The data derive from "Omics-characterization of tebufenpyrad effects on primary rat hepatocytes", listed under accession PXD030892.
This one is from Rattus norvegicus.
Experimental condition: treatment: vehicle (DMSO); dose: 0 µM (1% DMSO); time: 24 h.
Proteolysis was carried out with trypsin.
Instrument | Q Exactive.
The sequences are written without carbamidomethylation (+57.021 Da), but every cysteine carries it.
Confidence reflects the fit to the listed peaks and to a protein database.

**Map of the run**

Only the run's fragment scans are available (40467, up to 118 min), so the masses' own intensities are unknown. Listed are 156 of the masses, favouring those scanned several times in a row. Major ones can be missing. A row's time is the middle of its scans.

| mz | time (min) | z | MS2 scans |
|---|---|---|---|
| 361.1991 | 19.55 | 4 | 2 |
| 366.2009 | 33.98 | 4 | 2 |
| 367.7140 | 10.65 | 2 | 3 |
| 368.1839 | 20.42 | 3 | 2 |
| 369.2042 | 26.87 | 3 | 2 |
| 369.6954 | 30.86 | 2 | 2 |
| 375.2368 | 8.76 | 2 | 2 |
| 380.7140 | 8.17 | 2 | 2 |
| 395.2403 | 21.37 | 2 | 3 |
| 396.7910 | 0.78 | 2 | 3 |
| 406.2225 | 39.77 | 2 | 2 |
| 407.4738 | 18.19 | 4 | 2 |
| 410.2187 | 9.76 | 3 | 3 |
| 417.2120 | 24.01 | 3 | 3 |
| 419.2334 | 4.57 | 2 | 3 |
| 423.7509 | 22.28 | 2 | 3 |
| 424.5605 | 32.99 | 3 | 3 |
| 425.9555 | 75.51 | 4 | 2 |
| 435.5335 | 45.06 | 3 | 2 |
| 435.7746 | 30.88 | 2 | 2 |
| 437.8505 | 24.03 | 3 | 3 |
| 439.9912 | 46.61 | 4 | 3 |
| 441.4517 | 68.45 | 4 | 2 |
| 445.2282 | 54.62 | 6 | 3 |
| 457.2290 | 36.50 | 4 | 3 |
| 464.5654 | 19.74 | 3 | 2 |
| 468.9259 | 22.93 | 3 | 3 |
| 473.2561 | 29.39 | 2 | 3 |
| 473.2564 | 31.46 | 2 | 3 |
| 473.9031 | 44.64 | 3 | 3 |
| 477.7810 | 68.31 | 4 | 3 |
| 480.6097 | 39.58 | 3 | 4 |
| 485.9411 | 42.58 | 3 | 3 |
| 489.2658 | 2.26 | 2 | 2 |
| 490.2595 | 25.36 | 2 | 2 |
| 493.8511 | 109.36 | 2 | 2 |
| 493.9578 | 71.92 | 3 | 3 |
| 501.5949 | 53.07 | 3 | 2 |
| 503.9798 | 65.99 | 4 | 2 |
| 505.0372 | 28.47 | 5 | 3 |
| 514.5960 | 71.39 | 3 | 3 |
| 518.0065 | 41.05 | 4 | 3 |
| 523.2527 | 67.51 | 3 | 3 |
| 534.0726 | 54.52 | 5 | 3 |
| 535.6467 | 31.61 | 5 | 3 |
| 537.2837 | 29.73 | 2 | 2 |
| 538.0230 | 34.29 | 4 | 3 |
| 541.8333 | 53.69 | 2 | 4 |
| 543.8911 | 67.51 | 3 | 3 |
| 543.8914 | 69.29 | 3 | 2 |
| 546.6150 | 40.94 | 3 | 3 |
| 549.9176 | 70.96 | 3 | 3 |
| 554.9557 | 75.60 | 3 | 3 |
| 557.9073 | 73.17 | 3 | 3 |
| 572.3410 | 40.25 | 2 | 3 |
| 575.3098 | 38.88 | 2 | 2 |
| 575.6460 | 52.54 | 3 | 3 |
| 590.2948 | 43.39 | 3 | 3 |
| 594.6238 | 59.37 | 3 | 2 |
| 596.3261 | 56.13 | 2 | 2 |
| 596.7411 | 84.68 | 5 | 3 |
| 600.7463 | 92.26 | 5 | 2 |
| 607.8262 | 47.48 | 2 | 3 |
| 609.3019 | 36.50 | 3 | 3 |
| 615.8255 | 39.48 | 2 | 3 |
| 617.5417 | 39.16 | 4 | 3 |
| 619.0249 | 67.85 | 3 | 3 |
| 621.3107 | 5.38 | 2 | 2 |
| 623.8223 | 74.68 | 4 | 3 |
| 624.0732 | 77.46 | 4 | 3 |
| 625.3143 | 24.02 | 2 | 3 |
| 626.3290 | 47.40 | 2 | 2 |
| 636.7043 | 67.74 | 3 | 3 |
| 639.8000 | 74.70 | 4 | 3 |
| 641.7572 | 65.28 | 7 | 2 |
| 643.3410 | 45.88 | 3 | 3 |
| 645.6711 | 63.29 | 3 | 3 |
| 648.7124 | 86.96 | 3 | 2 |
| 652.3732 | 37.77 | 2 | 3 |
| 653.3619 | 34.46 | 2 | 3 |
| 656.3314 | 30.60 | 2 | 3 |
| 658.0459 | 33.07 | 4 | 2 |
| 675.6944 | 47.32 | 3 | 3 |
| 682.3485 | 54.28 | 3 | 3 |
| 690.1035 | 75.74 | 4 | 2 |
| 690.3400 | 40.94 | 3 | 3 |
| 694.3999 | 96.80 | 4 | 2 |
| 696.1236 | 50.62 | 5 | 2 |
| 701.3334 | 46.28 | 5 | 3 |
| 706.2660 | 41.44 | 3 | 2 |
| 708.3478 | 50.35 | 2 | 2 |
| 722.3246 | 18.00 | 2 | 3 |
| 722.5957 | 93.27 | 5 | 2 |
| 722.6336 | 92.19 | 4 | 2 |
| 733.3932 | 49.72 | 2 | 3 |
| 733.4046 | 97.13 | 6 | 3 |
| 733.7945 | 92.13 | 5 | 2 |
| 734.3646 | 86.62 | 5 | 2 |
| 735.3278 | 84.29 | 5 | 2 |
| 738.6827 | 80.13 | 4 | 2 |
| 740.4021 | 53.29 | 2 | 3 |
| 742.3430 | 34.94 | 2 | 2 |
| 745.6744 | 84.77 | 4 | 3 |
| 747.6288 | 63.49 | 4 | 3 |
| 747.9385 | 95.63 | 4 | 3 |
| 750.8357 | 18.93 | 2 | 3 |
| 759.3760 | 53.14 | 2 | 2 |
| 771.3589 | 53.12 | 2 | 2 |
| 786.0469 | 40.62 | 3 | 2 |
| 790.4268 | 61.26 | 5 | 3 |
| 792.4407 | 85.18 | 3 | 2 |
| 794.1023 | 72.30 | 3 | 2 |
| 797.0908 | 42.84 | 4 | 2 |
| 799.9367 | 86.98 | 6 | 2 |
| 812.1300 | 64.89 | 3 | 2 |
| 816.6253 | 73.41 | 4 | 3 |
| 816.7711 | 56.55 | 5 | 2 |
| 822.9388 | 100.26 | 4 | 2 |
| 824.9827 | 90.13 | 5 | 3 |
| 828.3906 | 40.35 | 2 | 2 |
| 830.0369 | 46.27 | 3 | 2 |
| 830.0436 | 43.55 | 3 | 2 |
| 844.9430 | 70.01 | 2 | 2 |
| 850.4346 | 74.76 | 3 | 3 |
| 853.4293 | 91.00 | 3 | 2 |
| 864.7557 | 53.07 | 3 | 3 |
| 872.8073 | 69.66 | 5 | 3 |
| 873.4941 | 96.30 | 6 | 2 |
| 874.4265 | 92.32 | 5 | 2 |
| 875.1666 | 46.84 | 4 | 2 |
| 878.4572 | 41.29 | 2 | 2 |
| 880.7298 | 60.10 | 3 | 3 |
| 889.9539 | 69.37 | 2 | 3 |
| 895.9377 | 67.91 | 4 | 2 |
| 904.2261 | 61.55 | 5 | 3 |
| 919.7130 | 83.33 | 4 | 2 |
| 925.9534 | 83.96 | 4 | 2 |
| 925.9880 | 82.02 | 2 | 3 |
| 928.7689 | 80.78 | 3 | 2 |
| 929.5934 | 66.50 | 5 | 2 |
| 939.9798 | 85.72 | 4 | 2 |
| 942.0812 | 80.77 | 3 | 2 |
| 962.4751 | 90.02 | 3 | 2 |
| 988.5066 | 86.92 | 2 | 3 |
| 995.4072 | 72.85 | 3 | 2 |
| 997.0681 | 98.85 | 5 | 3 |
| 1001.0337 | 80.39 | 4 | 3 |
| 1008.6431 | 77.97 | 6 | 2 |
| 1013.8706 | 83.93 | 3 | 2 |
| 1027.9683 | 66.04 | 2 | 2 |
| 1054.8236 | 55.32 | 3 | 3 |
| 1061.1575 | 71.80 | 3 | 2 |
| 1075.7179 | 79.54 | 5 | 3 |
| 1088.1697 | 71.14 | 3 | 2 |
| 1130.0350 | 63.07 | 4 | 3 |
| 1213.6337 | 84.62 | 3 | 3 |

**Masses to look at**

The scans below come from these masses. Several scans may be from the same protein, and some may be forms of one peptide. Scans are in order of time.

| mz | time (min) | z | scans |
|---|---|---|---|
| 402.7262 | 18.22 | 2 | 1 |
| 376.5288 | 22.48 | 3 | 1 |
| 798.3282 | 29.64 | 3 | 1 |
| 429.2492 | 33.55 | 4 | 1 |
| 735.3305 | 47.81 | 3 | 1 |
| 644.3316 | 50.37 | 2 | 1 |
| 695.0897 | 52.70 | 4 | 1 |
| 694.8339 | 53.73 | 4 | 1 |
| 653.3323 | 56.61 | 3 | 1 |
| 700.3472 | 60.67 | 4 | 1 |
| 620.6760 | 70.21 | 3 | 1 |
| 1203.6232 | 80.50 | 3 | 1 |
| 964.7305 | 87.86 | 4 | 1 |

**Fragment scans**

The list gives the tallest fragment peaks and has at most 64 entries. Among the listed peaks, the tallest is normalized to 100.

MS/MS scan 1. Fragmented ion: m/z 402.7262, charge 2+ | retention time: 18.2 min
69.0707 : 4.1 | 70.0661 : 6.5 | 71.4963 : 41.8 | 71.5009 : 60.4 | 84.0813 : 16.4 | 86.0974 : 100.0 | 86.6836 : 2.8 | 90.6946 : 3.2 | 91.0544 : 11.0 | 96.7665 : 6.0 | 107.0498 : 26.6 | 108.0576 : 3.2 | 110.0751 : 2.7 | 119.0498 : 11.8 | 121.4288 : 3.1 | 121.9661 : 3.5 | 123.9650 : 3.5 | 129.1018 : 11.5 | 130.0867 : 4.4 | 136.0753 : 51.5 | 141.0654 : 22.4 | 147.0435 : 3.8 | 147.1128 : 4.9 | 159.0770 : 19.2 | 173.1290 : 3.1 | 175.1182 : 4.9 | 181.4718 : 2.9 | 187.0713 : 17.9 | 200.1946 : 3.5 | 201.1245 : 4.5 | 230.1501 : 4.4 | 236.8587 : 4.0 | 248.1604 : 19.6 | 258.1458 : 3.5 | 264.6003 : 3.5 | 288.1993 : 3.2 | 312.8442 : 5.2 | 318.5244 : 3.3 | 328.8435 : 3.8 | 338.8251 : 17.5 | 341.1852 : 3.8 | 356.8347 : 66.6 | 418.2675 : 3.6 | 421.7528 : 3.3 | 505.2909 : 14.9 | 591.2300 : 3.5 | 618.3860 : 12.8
Candidate peptides:
1) ADLSGITK (confidence 98%)
Fragment ions:
69.0707 : 4.1 "?" | 70.0661 : 6.5 "?" | 71.4963 : 41.8 "?" | 71.5009 : 60.4 "?" | 84.0813 : 16.4 "imm. K-NH3" | 86.0974 : 100.0 "imm. L/I" | 86.6836 : 2.8 "?" | 90.6946 : 3.2 "?" | 91.0544 : 11.0 "?" | 96.7665 : 6.0 "?" | 107.0498 : 26.6 "?" | 108.0576 : 3.2 "?" | 110.0751 : 2.7 "?" | 119.0498 : 11.8 "?" | 121.4288 : 3.1 "?" | 121.9661 : 3.5 "?" | 123.9650 : 3.5 "?" | 129.1018 : 11.5 "y1-H2O" | 130.0867 : 4.4 "y1-NH3" | 136.0753 : 51.5 "?" | 141.0654 : 22.4 "?" | 147.0435 : 3.8 "?" | 147.1128 : 4.9 "y1" | 159.0770 : 19.2 "a2" | 173.1290 : 3.1 "?" | 175.1182 : 4.9 "?" | 181.4718 : 2.9 "?" | 187.0713 : 17.9 "b2" | 200.1946 : 3.5 "?" | 201.1245 : 4.5 "y4-NH3(2+)" | 230.1501 : 4.4 "y2-H2O" | 236.8587 : 4.0 "?" | 248.1604 : 19.6 "y2" | 258.1458 : 3.5 "int LSG" | 264.6003 : 3.5 "?" | 288.1993 : 3.2 "?" | 312.8442 : 5.2 "?" | 318.5244 : 3.3 "?" | 328.8435 : 3.8 "?" | 338.8251 : 17.5 "?" | 341.1852 : 3.8 "?" | 356.8347 : 66.6 "?" | 418.2675 : 3.6 "y4" | 421.7528 : 3.3 "?" | 505.2909 : 14.9 "y5" | 591.2300 : 3.5 "?" | 618.3860 : 12.8 "y6"

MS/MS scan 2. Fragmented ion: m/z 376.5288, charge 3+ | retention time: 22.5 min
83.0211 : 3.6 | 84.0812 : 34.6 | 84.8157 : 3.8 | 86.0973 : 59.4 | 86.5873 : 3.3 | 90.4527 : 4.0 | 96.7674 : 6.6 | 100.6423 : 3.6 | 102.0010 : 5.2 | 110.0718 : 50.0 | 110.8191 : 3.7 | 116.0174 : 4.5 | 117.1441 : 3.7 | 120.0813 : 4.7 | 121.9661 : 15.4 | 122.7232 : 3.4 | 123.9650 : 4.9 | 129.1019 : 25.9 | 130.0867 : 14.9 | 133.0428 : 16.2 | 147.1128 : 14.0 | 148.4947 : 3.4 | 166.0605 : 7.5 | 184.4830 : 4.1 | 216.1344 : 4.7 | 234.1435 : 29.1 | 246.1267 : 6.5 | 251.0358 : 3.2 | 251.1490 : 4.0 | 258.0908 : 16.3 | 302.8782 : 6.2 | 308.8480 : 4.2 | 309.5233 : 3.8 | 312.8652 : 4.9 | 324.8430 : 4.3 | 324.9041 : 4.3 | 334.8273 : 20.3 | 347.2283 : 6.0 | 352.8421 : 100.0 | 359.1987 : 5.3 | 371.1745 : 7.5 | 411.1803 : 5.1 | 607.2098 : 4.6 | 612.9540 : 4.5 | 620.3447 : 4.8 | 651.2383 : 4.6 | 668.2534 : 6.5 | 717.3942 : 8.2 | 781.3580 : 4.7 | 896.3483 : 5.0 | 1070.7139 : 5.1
Candidate peptides:
1) CLHPCIISK (confidence 99%)
Fragment ions:
83.0211 : 3.6 "?" | 84.0812 : 34.6 "imm. K-NH3" | 84.8157 : 3.8 "?" | 86.0973 : 59.4 "imm. L/I" | 86.5873 : 3.3 "?" | 90.4527 : 4.0 "?" | 96.7674 : 6.6 "?" | 100.6423 : 3.6 "?" | 102.0010 : 5.2 "?" | 110.0718 : 50.0 "imm. H" | 110.8191 : 3.7 "?" | 116.0174 : 4.5 "?" | 117.1441 : 3.7 "?" | 120.0813 : 4.7 "?" | 121.9661 : 15.4 "?" | 122.7232 : 3.4 "?" | 123.9650 : 4.9 "?" | 129.1019 : 25.9 "y1-H2O" | 130.0867 : 14.9 "y1-NH3" | 133.0428 : 16.2 "a1" | 147.1128 : 14.0 "y1" | 148.4947 : 3.4 "?" | 166.0605 : 7.5 "?" | 184.4830 : 4.1 "?" | 216.1344 : 4.7 "y2-H2O" | 234.1435 : 29.1 "y2" | 246.1267 : 6.5 "a2" | 251.0358 : 3.2 "?" | 251.1490 : 4.0 "int LH" | 258.0908 : 16.3 "int PC" | 302.8782 : 6.2 "?" | 308.8480 : 4.2 "?" | 309.5233 : 3.8 "?" | 312.8652 : 4.9 "?" | 324.8430 : 4.3 "?" | 324.9041 : 4.3 "?" | 334.8273 : 20.3 "?" | 347.2283 : 6.0 "y3" | 352.8421 : 100.0 "?" | 359.1987 : 5.3 "y6(2+)" | 371.1745 : 7.5 "int PCI" | 411.1803 : 5.1 "b3" | 607.2098 : 4.6 "?" | 612.9540 : 4.5 "?" | 620.3447 : 4.8 "y5" | 651.2383 : 4.6 "?" | 668.2534 : 6.5 "b5" | 717.3942 : 8.2 "y6" | 781.3580 : 4.7 "b6" | 896.3483 : 5.0 "?" | 1070.7139 : 5.1 "?"

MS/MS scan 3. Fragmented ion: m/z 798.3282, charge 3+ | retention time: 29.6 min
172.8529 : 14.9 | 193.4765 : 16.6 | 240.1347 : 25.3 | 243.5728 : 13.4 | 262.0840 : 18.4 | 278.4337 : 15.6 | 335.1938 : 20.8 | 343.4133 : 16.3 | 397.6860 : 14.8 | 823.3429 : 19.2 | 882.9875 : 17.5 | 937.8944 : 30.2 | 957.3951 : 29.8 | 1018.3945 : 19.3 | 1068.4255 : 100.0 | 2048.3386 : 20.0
Candidate peptides:
1) GSITCNDDGWSDKPSCYDSTK (confidence 90%)
Fragment ions:
172.8529 : 14.9 "?" | 193.4765 : 16.6 "?" | 240.1347 : 25.3 "b3-H2O" | 243.5728 : 13.4 "?" | 262.0840 : 18.4 "?" | 278.4337 : 15.6 "?" | 335.1938 : 20.8 "y3" | 343.4133 : 16.3 "?" | 397.6860 : 14.8 "?" | 823.3429 : 19.2 "y14(2+)" | 882.9875 : 17.5 "?" | 937.8944 : 30.2 "y16(2+)" | 957.3951 : 29.8 "y8" | 1018.3945 : 19.3 "?" | 1068.4255 : 100.0 "y18(2+)" | 2048.3386 : 20.0 "?"

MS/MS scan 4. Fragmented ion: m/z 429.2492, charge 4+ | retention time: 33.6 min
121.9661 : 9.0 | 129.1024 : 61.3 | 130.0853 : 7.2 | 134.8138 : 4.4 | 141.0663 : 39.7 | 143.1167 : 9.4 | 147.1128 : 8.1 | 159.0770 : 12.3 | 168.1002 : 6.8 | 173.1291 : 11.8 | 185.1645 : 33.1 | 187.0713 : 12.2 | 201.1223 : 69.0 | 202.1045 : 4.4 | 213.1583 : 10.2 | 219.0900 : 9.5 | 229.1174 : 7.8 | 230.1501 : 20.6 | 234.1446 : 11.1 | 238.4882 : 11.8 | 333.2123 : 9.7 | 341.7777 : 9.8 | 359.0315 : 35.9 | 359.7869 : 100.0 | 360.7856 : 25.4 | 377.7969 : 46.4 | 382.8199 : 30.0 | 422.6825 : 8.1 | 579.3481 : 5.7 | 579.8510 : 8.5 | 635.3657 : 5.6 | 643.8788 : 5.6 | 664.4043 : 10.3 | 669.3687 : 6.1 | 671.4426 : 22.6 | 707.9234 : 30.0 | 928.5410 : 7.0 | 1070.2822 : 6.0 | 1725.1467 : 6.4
Candidate peptides:
1) ADLSGITKEQPLKVSK (confidence 99%)
Fragment ions:
121.9661 : 9.0 "?" | 129.1024 : 61.3 "y1-H2O" | 130.0853 : 7.2 "y1-NH3" | 134.8138 : 4.4 "?" | 141.0663 : 39.7 "?" | 143.1167 : 9.4 "?" | 147.1128 : 8.1 "y1" | 159.0770 : 12.3 "a2" | 168.1002 : 6.8 "?" | 173.1291 : 11.8 "?" | 185.1645 : 33.1 "?" | 187.0713 : 12.2 "b2" | 201.1223 : 69.0 "?" | 202.1045 : 4.4 "?" | 213.1583 : 10.2 "?" | 219.0900 : 9.5 "?" | 229.1174 : 7.8 "?" | 230.1501 : 20.6 "?" | 234.1446 : 11.1 "y2" | 238.4882 : 11.8 "?" | 333.2123 : 9.7 "y3" | 341.7777 : 9.8 "?" | 359.0315 : 35.9 "?" | 359.7869 : 100.0 "?" | 360.7856 : 25.4 "?" | 377.7969 : 46.4 "?" | 382.8199 : 30.0 "?" | 422.6825 : 8.1 "?" | 579.3481 : 5.7 "y10(2+)" | 579.8510 : 8.5 "?" | 635.3657 : 5.6 "?" | 643.8788 : 5.6 "?" | 664.4043 : 10.3 "y12(2+)" | 669.3687 : 6.1 "?" | 671.4426 : 22.6 "y6" | 707.9234 : 30.0 "y13(2+)" | 928.5410 : 7.0 "y8" | 1070.2822 : 6.0 "?" | 1725.1467 : 6.4 "?"

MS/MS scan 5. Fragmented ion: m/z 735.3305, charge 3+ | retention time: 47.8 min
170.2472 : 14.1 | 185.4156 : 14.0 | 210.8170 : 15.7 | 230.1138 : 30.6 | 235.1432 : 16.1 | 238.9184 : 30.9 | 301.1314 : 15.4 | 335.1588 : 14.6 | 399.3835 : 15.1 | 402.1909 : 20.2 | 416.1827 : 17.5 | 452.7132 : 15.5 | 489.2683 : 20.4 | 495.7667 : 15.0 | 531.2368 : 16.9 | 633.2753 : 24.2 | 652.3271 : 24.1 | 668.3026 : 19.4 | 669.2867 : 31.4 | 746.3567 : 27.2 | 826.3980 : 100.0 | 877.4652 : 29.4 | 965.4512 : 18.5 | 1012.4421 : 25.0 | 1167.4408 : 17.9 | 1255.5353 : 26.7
Candidate peptides:
1) QCIFHYVENGESSYWQR selected as M+1 (confidence 85%)
2) HYGFQLYQSDPSGNYGGWK (confidence 5%)
Another sequence also explains some of the peaks.
Fragment ions, taking the likeliest candidate:
170.2472 : 14.1 "?" | 185.4156 : 14.0 "?" | 210.8170 : 15.7 "?" | 230.1138 : 30.6 "?" | 235.1432 : 16.1 "?" | 238.9184 : 30.9 "?" | 301.1314 : 15.4 "int HY" | 335.1588 : 14.6 "?" | 399.3835 : 15.1 "?" | 402.1909 : 20.2 "?" | 416.1827 : 17.5 "b6-H2O(2+)" | 452.7132 : 15.5 "?" | 489.2683 : 20.4 "?" | 495.7667 : 15.0 "?" | 531.2368 : 16.9 "b4-H2O" | 633.2753 : 24.2 "?" | 652.3271 : 24.1 "y4" | 668.3026 : 19.4 "b5-H2O" | 669.2867 : 31.4 "b5-NH3" | 746.3567 : 27.2 "?" | 826.3980 : 100.0 "y6" | 877.4652 : 29.4 "?" | 965.4512 : 18.5 "?" | 1012.4421 : 25.0 "y8" | 1167.4408 : 17.9 "?" | 1255.5353 : 26.7 "y10"

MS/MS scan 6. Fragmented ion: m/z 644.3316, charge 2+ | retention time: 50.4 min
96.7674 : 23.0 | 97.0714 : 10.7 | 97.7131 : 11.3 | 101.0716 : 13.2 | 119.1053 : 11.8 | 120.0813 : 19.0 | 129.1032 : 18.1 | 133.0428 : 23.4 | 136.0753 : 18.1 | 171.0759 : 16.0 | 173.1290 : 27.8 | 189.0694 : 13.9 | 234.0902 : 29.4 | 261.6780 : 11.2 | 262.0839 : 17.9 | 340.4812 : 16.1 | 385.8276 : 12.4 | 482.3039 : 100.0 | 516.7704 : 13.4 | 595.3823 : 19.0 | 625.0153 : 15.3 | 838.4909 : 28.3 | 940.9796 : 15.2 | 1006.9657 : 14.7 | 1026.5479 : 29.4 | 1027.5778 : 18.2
Candidate peptides:
1) CTSTGWIPLPR (confidence 90%)
Fragment ions:
96.7674 : 23.0 "?" | 97.0714 : 10.7 "?" | 97.7131 : 11.3 "?" | 101.0716 : 13.2 "?" | 119.1053 : 11.8 "?" | 120.0813 : 19.0 "?" | 129.1032 : 18.1 "?" | 133.0428 : 23.4 "a1" | 136.0753 : 18.1 "?" | 171.0759 : 16.0 "?" | 173.1290 : 27.8 "?" | 189.0694 : 13.9 "?" | 234.0902 : 29.4 "a2" | 261.6780 : 11.2 "?" | 262.0839 : 17.9 "b2" | 340.4812 : 16.1 "?" | 385.8276 : 12.4 "?" | 482.3039 : 100.0 "y4" | 516.7704 : 13.4 "?" | 595.3823 : 19.0 "y5" | 625.0153 : 15.3 "?" | 838.4909 : 28.3 "y7" | 940.9796 : 15.2 "?" | 1006.9657 : 14.7 "?" | 1026.5479 : 29.4 "?" | 1027.5778 : 18.2 "?"

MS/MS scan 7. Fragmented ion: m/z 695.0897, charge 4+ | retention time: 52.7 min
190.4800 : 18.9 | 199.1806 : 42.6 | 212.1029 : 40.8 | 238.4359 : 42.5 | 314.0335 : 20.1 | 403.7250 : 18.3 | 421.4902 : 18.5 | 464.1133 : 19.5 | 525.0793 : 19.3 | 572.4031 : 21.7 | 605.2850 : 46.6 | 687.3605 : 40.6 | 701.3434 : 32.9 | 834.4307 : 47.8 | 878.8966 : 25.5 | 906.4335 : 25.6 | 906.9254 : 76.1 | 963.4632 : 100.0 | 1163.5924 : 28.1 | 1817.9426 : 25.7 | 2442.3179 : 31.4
Candidate peptides:
1) YVRPGGGFEPNFTLFEKCEVNGEK selected as M+3 (confidence 35%)
2) YVRPGGGFEPNFTLFEKCEVN[+0.9840]GEK selected as M+2 (confidence 25%)
The 1 Da shift has two readings: isotope or deamidation.
Fragment ions, taking the likeliest candidate:
190.4800 : 18.9 "?" | 199.1806 : 42.6 "?" | 212.1029 : 40.8 "int PGG" | 238.4359 : 42.5 "?" | 314.0335 : 20.1 "?" | 403.7250 : 18.3 "?" | 421.4902 : 18.5 "?" | 464.1133 : 19.5 "?" | 525.0793 : 19.3 "?" | 572.4031 : 21.7 "?" | 605.2850 : 46.6 "?" | 687.3605 : 40.6 "b7" | 701.3434 : 32.9 "?" | 834.4307 : 47.8 "b8" | 878.8966 : 25.5 "?" | 906.4335 : 25.6 "b16(2+)" | 906.9254 : 76.1 "?" | 963.4632 : 100.0 "b9" | 1163.5924 : 28.1 "?" | 1817.9426 : 25.7 "?" | 2442.3179 : 31.4 "?"

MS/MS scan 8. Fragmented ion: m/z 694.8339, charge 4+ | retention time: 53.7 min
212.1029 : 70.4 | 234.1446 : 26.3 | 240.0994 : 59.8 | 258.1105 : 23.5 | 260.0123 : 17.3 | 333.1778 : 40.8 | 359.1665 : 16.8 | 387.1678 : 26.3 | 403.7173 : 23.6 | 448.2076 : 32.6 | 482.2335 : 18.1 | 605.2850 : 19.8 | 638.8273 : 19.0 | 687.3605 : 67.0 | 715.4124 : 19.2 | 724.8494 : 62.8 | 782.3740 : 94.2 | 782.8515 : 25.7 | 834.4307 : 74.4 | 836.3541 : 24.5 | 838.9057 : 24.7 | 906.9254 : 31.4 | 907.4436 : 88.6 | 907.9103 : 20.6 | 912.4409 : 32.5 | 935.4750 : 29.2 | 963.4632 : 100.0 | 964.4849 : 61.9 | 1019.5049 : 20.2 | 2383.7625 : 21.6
Candidate peptides:
1) YVRPGGGFEPNFTLFEKCEVN[+0.9840]GEK selected as M+1 (confidence 90%)
Fragment ions:
212.1029 : 70.4 "int PGG" | 234.1446 : 26.3 "?" | 240.0994 : 59.8 "?" | 258.1105 : 23.5 "?" | 260.0123 : 17.3 "?" | 333.1778 : 40.8 "y3" | 359.1665 : 16.8 "?" | 387.1678 : 26.3 "?" | 403.7173 : 23.6 "?" | 448.2076 : 32.6 "y4" | 482.2335 : 18.1 "b9(2+)" | 605.2850 : 19.8 "?" | 638.8273 : 19.0 "?" | 687.3605 : 67.0 "b7" | 715.4124 : 19.2 "?" | 724.8494 : 62.8 "?" | 782.3740 : 94.2 "?" | 782.8515 : 25.7 "?" | 834.4307 : 74.4 "b8" | 836.3541 : 24.5 "y7" | 838.9057 : 24.7 "?" | 906.9254 : 31.4 "y15(2+)" | 907.4436 : 88.6 "?" | 907.9103 : 20.6 "?" | 912.4409 : 32.5 "?" | 935.4750 : 29.2 "a9" | 963.4632 : 100.0 "b9" | 964.4849 : 61.9 "?" | 1019.5049 : 20.2 "?" | 2383.7625 : 21.6 "?"

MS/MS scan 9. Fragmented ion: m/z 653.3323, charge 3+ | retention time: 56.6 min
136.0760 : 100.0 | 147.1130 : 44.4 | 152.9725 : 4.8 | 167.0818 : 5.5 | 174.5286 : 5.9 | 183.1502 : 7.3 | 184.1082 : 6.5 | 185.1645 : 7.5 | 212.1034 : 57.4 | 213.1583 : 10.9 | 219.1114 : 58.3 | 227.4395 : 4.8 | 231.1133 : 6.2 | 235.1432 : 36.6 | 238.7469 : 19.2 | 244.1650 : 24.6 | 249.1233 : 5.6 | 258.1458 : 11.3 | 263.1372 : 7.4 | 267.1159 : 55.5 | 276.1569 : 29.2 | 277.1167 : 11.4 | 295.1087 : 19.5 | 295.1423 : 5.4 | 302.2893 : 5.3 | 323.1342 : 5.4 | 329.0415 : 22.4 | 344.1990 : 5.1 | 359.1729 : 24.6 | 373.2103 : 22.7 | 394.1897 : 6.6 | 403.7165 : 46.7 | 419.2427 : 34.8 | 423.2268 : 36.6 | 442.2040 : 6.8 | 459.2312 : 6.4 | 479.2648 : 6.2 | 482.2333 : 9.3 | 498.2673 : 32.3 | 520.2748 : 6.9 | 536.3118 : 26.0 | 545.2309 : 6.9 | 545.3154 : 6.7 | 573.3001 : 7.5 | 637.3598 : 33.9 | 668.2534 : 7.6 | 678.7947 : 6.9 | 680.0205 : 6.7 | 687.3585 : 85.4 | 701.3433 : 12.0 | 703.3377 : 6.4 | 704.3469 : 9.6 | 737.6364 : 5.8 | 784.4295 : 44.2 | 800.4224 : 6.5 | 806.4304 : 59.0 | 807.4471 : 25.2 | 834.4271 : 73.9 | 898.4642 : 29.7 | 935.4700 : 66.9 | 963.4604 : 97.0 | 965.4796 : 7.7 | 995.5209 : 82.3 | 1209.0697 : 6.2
Candidate peptides:
1) YVRPGGGFEPNFTLFEK (confidence 99%)
Fragment ions:
136.0760 : 100.0 "imm. Y" | 147.1130 : 44.4 "y1" | 152.9725 : 4.8 "?" | 167.0818 : 5.5 "?" | 174.5286 : 5.9 "?" | 183.1502 : 7.3 "?" | 184.1082 : 6.5 "int PN-CO" | 185.1645 : 7.5 "?" | 212.1034 : 57.4 "int PN" | 213.1583 : 10.9 "?" | 219.1114 : 58.3 "?" | 227.4395 : 4.8 "?" | 231.1133 : 6.2 "int FT-H2O" | 235.1432 : 36.6 "a2" | 238.7469 : 19.2 "?" | 244.1650 : 24.6 "?" | 249.1233 : 5.6 "int FT" | 258.1458 : 11.3 "y2-H2O" | 263.1372 : 7.4 "b2" | 267.1159 : 55.5 "?" | 276.1569 : 29.2 "y2" | 277.1167 : 11.4 "int FE" | 295.1087 : 19.5 "?" | 295.1423 : 5.4 "?" | 302.2893 : 5.3 "?" | 323.1342 : 5.4 "?" | 329.0415 : 22.4 "?" | 344.1990 : 5.1 "?" | 359.1729 : 24.6 "int PNF" | 373.2103 : 22.7 "?" | 394.1897 : 6.6 "?" | 403.7165 : 46.7 "?" | 419.2427 : 34.8 "b3" | 423.2268 : 36.6 "y3" | 442.2040 : 6.8 "?" | 459.2312 : 6.4 "?" | 479.2648 : 6.2 "?" | 482.2333 : 9.3 "b9(2+)" | 498.2673 : 32.3 "y8(2+)" | 520.2748 : 6.9 "?" | 536.3118 : 26.0 "y4" | 545.2309 : 6.9 "?" | 545.3154 : 6.7 "?" | 573.3001 : 7.5 "int PNFTL" | 637.3598 : 33.9 "y5" | 668.2534 : 7.6 "?" | 678.7947 : 6.9 "?" | 680.0205 : 6.7 "?" | 687.3585 : 85.4 "b7" | 701.3433 : 12.0 "?" | 703.3377 : 6.4 "b13-NH3(2+)" | 704.3469 : 9.6 "?" | 737.6364 : 5.8 "?" | 784.4295 : 44.2 "y6" | 800.4224 : 6.5 "?" | 806.4304 : 59.0 "a8" | 807.4471 : 25.2 "?" | 834.4271 : 73.9 "b8" | 898.4642 : 29.7 "y7" | 935.4700 : 66.9 "a9" | 963.4604 : 97.0 "b9" | 965.4796 : 7.7 "?" | 995.5209 : 82.3 "y8" | 1209.0697 : 6.2 "?"

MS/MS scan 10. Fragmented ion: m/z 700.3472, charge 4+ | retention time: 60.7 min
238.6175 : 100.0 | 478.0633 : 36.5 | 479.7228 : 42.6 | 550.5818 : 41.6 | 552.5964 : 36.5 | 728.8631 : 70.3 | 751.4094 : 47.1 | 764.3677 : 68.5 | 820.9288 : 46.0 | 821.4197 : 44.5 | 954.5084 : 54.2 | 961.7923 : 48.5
Candidate peptides:
1) CDRVDQLAAQLADLAARGEGESPQAR selected as M+1 (confidence 60%)
Fragment ions:
238.6175 : 100.0 "?" | 478.0633 : 36.5 "?" | 479.7228 : 42.6 "b8(2+)" | 550.5818 : 41.6 "?" | 552.5964 : 36.5 "?" | 728.8631 : 70.3 "y14(2+)" | 751.4094 : 47.1 "?" | 764.3677 : 68.5 "y15(2+)" | 820.9288 : 46.0 "y16(2+)" | 821.4197 : 44.5 "?" | 954.5084 : 54.2 "?" | 961.7923 : 48.5 "?"

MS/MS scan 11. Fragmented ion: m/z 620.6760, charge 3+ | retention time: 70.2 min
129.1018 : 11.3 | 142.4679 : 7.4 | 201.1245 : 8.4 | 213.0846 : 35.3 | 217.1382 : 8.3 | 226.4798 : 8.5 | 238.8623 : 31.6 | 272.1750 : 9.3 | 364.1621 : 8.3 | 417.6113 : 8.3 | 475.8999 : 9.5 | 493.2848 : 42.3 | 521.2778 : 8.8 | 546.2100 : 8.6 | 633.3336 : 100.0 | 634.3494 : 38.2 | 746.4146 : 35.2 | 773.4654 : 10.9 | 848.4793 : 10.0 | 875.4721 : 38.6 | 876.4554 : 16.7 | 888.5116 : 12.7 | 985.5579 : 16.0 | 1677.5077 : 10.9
Candidate peptides:
1) FRTIDIEPDIEALLSK (confidence 90%)
Fragment ions:
129.1018 : 11.3 "y1-H2O" | 142.4679 : 7.4 "?" | 201.1245 : 8.4 "int LS" | 213.0846 : 35.3 "?" | 217.1382 : 8.3 "?" | 226.4798 : 8.5 "?" | 238.8623 : 31.6 "?" | 272.1750 : 9.3 "?" | 364.1621 : 8.3 "?" | 417.6113 : 8.3 "?" | 475.8999 : 9.5 "?" | 493.2848 : 42.3 "y9(2+)" | 521.2778 : 8.8 "?" | 546.2100 : 8.6 "?" | 633.3336 : 100.0 "b5" | 634.3494 : 38.2 "?" | 746.4146 : 35.2 "b6" | 773.4654 : 10.9 "y7" | 848.4793 : 10.0 "?" | 875.4721 : 38.6 "b7" | 876.4554 : 16.7 "?" | 888.5116 : 12.7 "y8" | 985.5579 : 16.0 "y9" | 1677.5077 : 10.9 "?"

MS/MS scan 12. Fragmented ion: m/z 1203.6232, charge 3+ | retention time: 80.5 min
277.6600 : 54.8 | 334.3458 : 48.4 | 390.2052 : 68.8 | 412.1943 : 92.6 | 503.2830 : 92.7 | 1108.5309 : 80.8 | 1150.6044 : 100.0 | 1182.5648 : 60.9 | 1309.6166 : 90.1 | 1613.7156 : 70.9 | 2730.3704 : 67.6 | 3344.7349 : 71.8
Candidate peptides:
1) VVGGENAKPGQIPWQVILNGEIEAFCGGAIINEK selected as M+1 (confidence 30%)
2) VVGGENAKPGQIPWQVILN[+0.9840]GEIEAFCGGAIINEK (confidence 25%)
The 1 Da shift has two readings: isotope or deamidation.
Fragment ions, taking the likeliest candidate:
277.6600 : 54.8 "?" | 334.3458 : 48.4 "?" | 390.2052 : 68.8 "y3" | 412.1943 : 92.6 "?" | 503.2830 : 92.7 "y4" | 1108.5309 : 80.8 "y10" | 1150.6044 : 100.0 "b12" | 1182.5648 : 60.9 "?" | 1309.6166 : 90.1 "?" | 1613.7156 : 70.9 "?" | 2730.3704 : 67.6 "?" | 3344.7349 : 71.8 "?"

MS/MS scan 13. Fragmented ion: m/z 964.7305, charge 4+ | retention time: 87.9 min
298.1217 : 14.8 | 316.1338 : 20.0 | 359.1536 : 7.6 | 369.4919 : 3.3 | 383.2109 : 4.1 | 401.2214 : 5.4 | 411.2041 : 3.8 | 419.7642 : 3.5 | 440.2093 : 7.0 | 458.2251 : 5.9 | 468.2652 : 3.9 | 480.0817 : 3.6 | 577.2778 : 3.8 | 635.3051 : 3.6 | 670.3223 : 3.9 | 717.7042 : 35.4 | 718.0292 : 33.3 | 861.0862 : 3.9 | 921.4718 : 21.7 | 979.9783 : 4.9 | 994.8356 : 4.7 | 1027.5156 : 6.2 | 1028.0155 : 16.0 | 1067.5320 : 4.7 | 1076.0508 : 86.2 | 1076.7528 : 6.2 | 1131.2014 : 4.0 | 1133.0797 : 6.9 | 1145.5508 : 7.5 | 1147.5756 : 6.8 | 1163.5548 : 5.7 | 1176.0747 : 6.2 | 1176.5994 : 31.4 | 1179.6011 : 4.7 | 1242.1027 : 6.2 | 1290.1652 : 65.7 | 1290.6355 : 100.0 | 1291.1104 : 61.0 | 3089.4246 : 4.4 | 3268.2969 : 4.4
Candidate peptides: unknown

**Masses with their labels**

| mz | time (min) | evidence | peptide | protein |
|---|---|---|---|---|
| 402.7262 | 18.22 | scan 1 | ADLSGITK | SERPINA1 of Bos taurus, a contaminant |
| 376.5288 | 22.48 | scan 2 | CLHPCIISK | Cfhr2l1 |
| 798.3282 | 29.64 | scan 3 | GSITCNDDGWSDKPSCYDSTK | Cfhr2l1 |
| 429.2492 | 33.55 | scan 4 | ADLSGITKEQPLKVSK | SERPINA1 of Bos taurus, a contaminant |
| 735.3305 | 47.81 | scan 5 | QCIFHYVENGESSYWQR selected as M+1 | Cfhr2l1 |
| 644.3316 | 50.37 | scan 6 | CTSTGWIPLPR | Cfhr2l1 |
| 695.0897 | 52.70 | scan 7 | YVRPGGGFEPNFTLFEKCEVNGEK selected as M+3 (only a guess) | Gpx1, if the peptide is right |
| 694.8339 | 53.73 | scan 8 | YVRPGGGFEPNFTLFEKCEVN[+0.9840]GEK selected as M+1 | Gpx1 |
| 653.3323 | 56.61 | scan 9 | YVRPGGGFEPNFTLFEK | Gpx1 |
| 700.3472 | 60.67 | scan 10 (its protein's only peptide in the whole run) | CDRVDQLAAQLADLAARGEGESPQAR selected as M+1 (uncertain) | Vcl, if the peptide is right (rests on one peptide) |
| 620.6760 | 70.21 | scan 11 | FRTIDIEPDIEALLSK | Gpx1 |
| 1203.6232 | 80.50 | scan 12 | VVGGENAKPGQIPWQVILNGEIEAFCGGAIINEK selected as M+1 (only a guess) | F9, if the peptide is right |
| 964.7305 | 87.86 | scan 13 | unassigned | - |

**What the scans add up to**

- Scans 1 and 4: 2 peptides of Alpha-1-antiproteinase (SERPINA1, P34955, Bos taurus), a common contaminant. These scans cover residues 338-353 of its 416 residues.
- Scans 2, 3, 5 and 6: 4 peptides of Cfh protein (Cfhr2l1, Q5FVP9). These scans cover residues 70-80, 149-165, 249-269 and 325-333 of its 393 residues.
- Scans 8, 9 and 11: 3 peptides of Glutathione peroxidase 1 (Gpx1, P04041). These scans cover residues 96-119 and 181-196 of its 201 residues. Scan 7 may belong here too.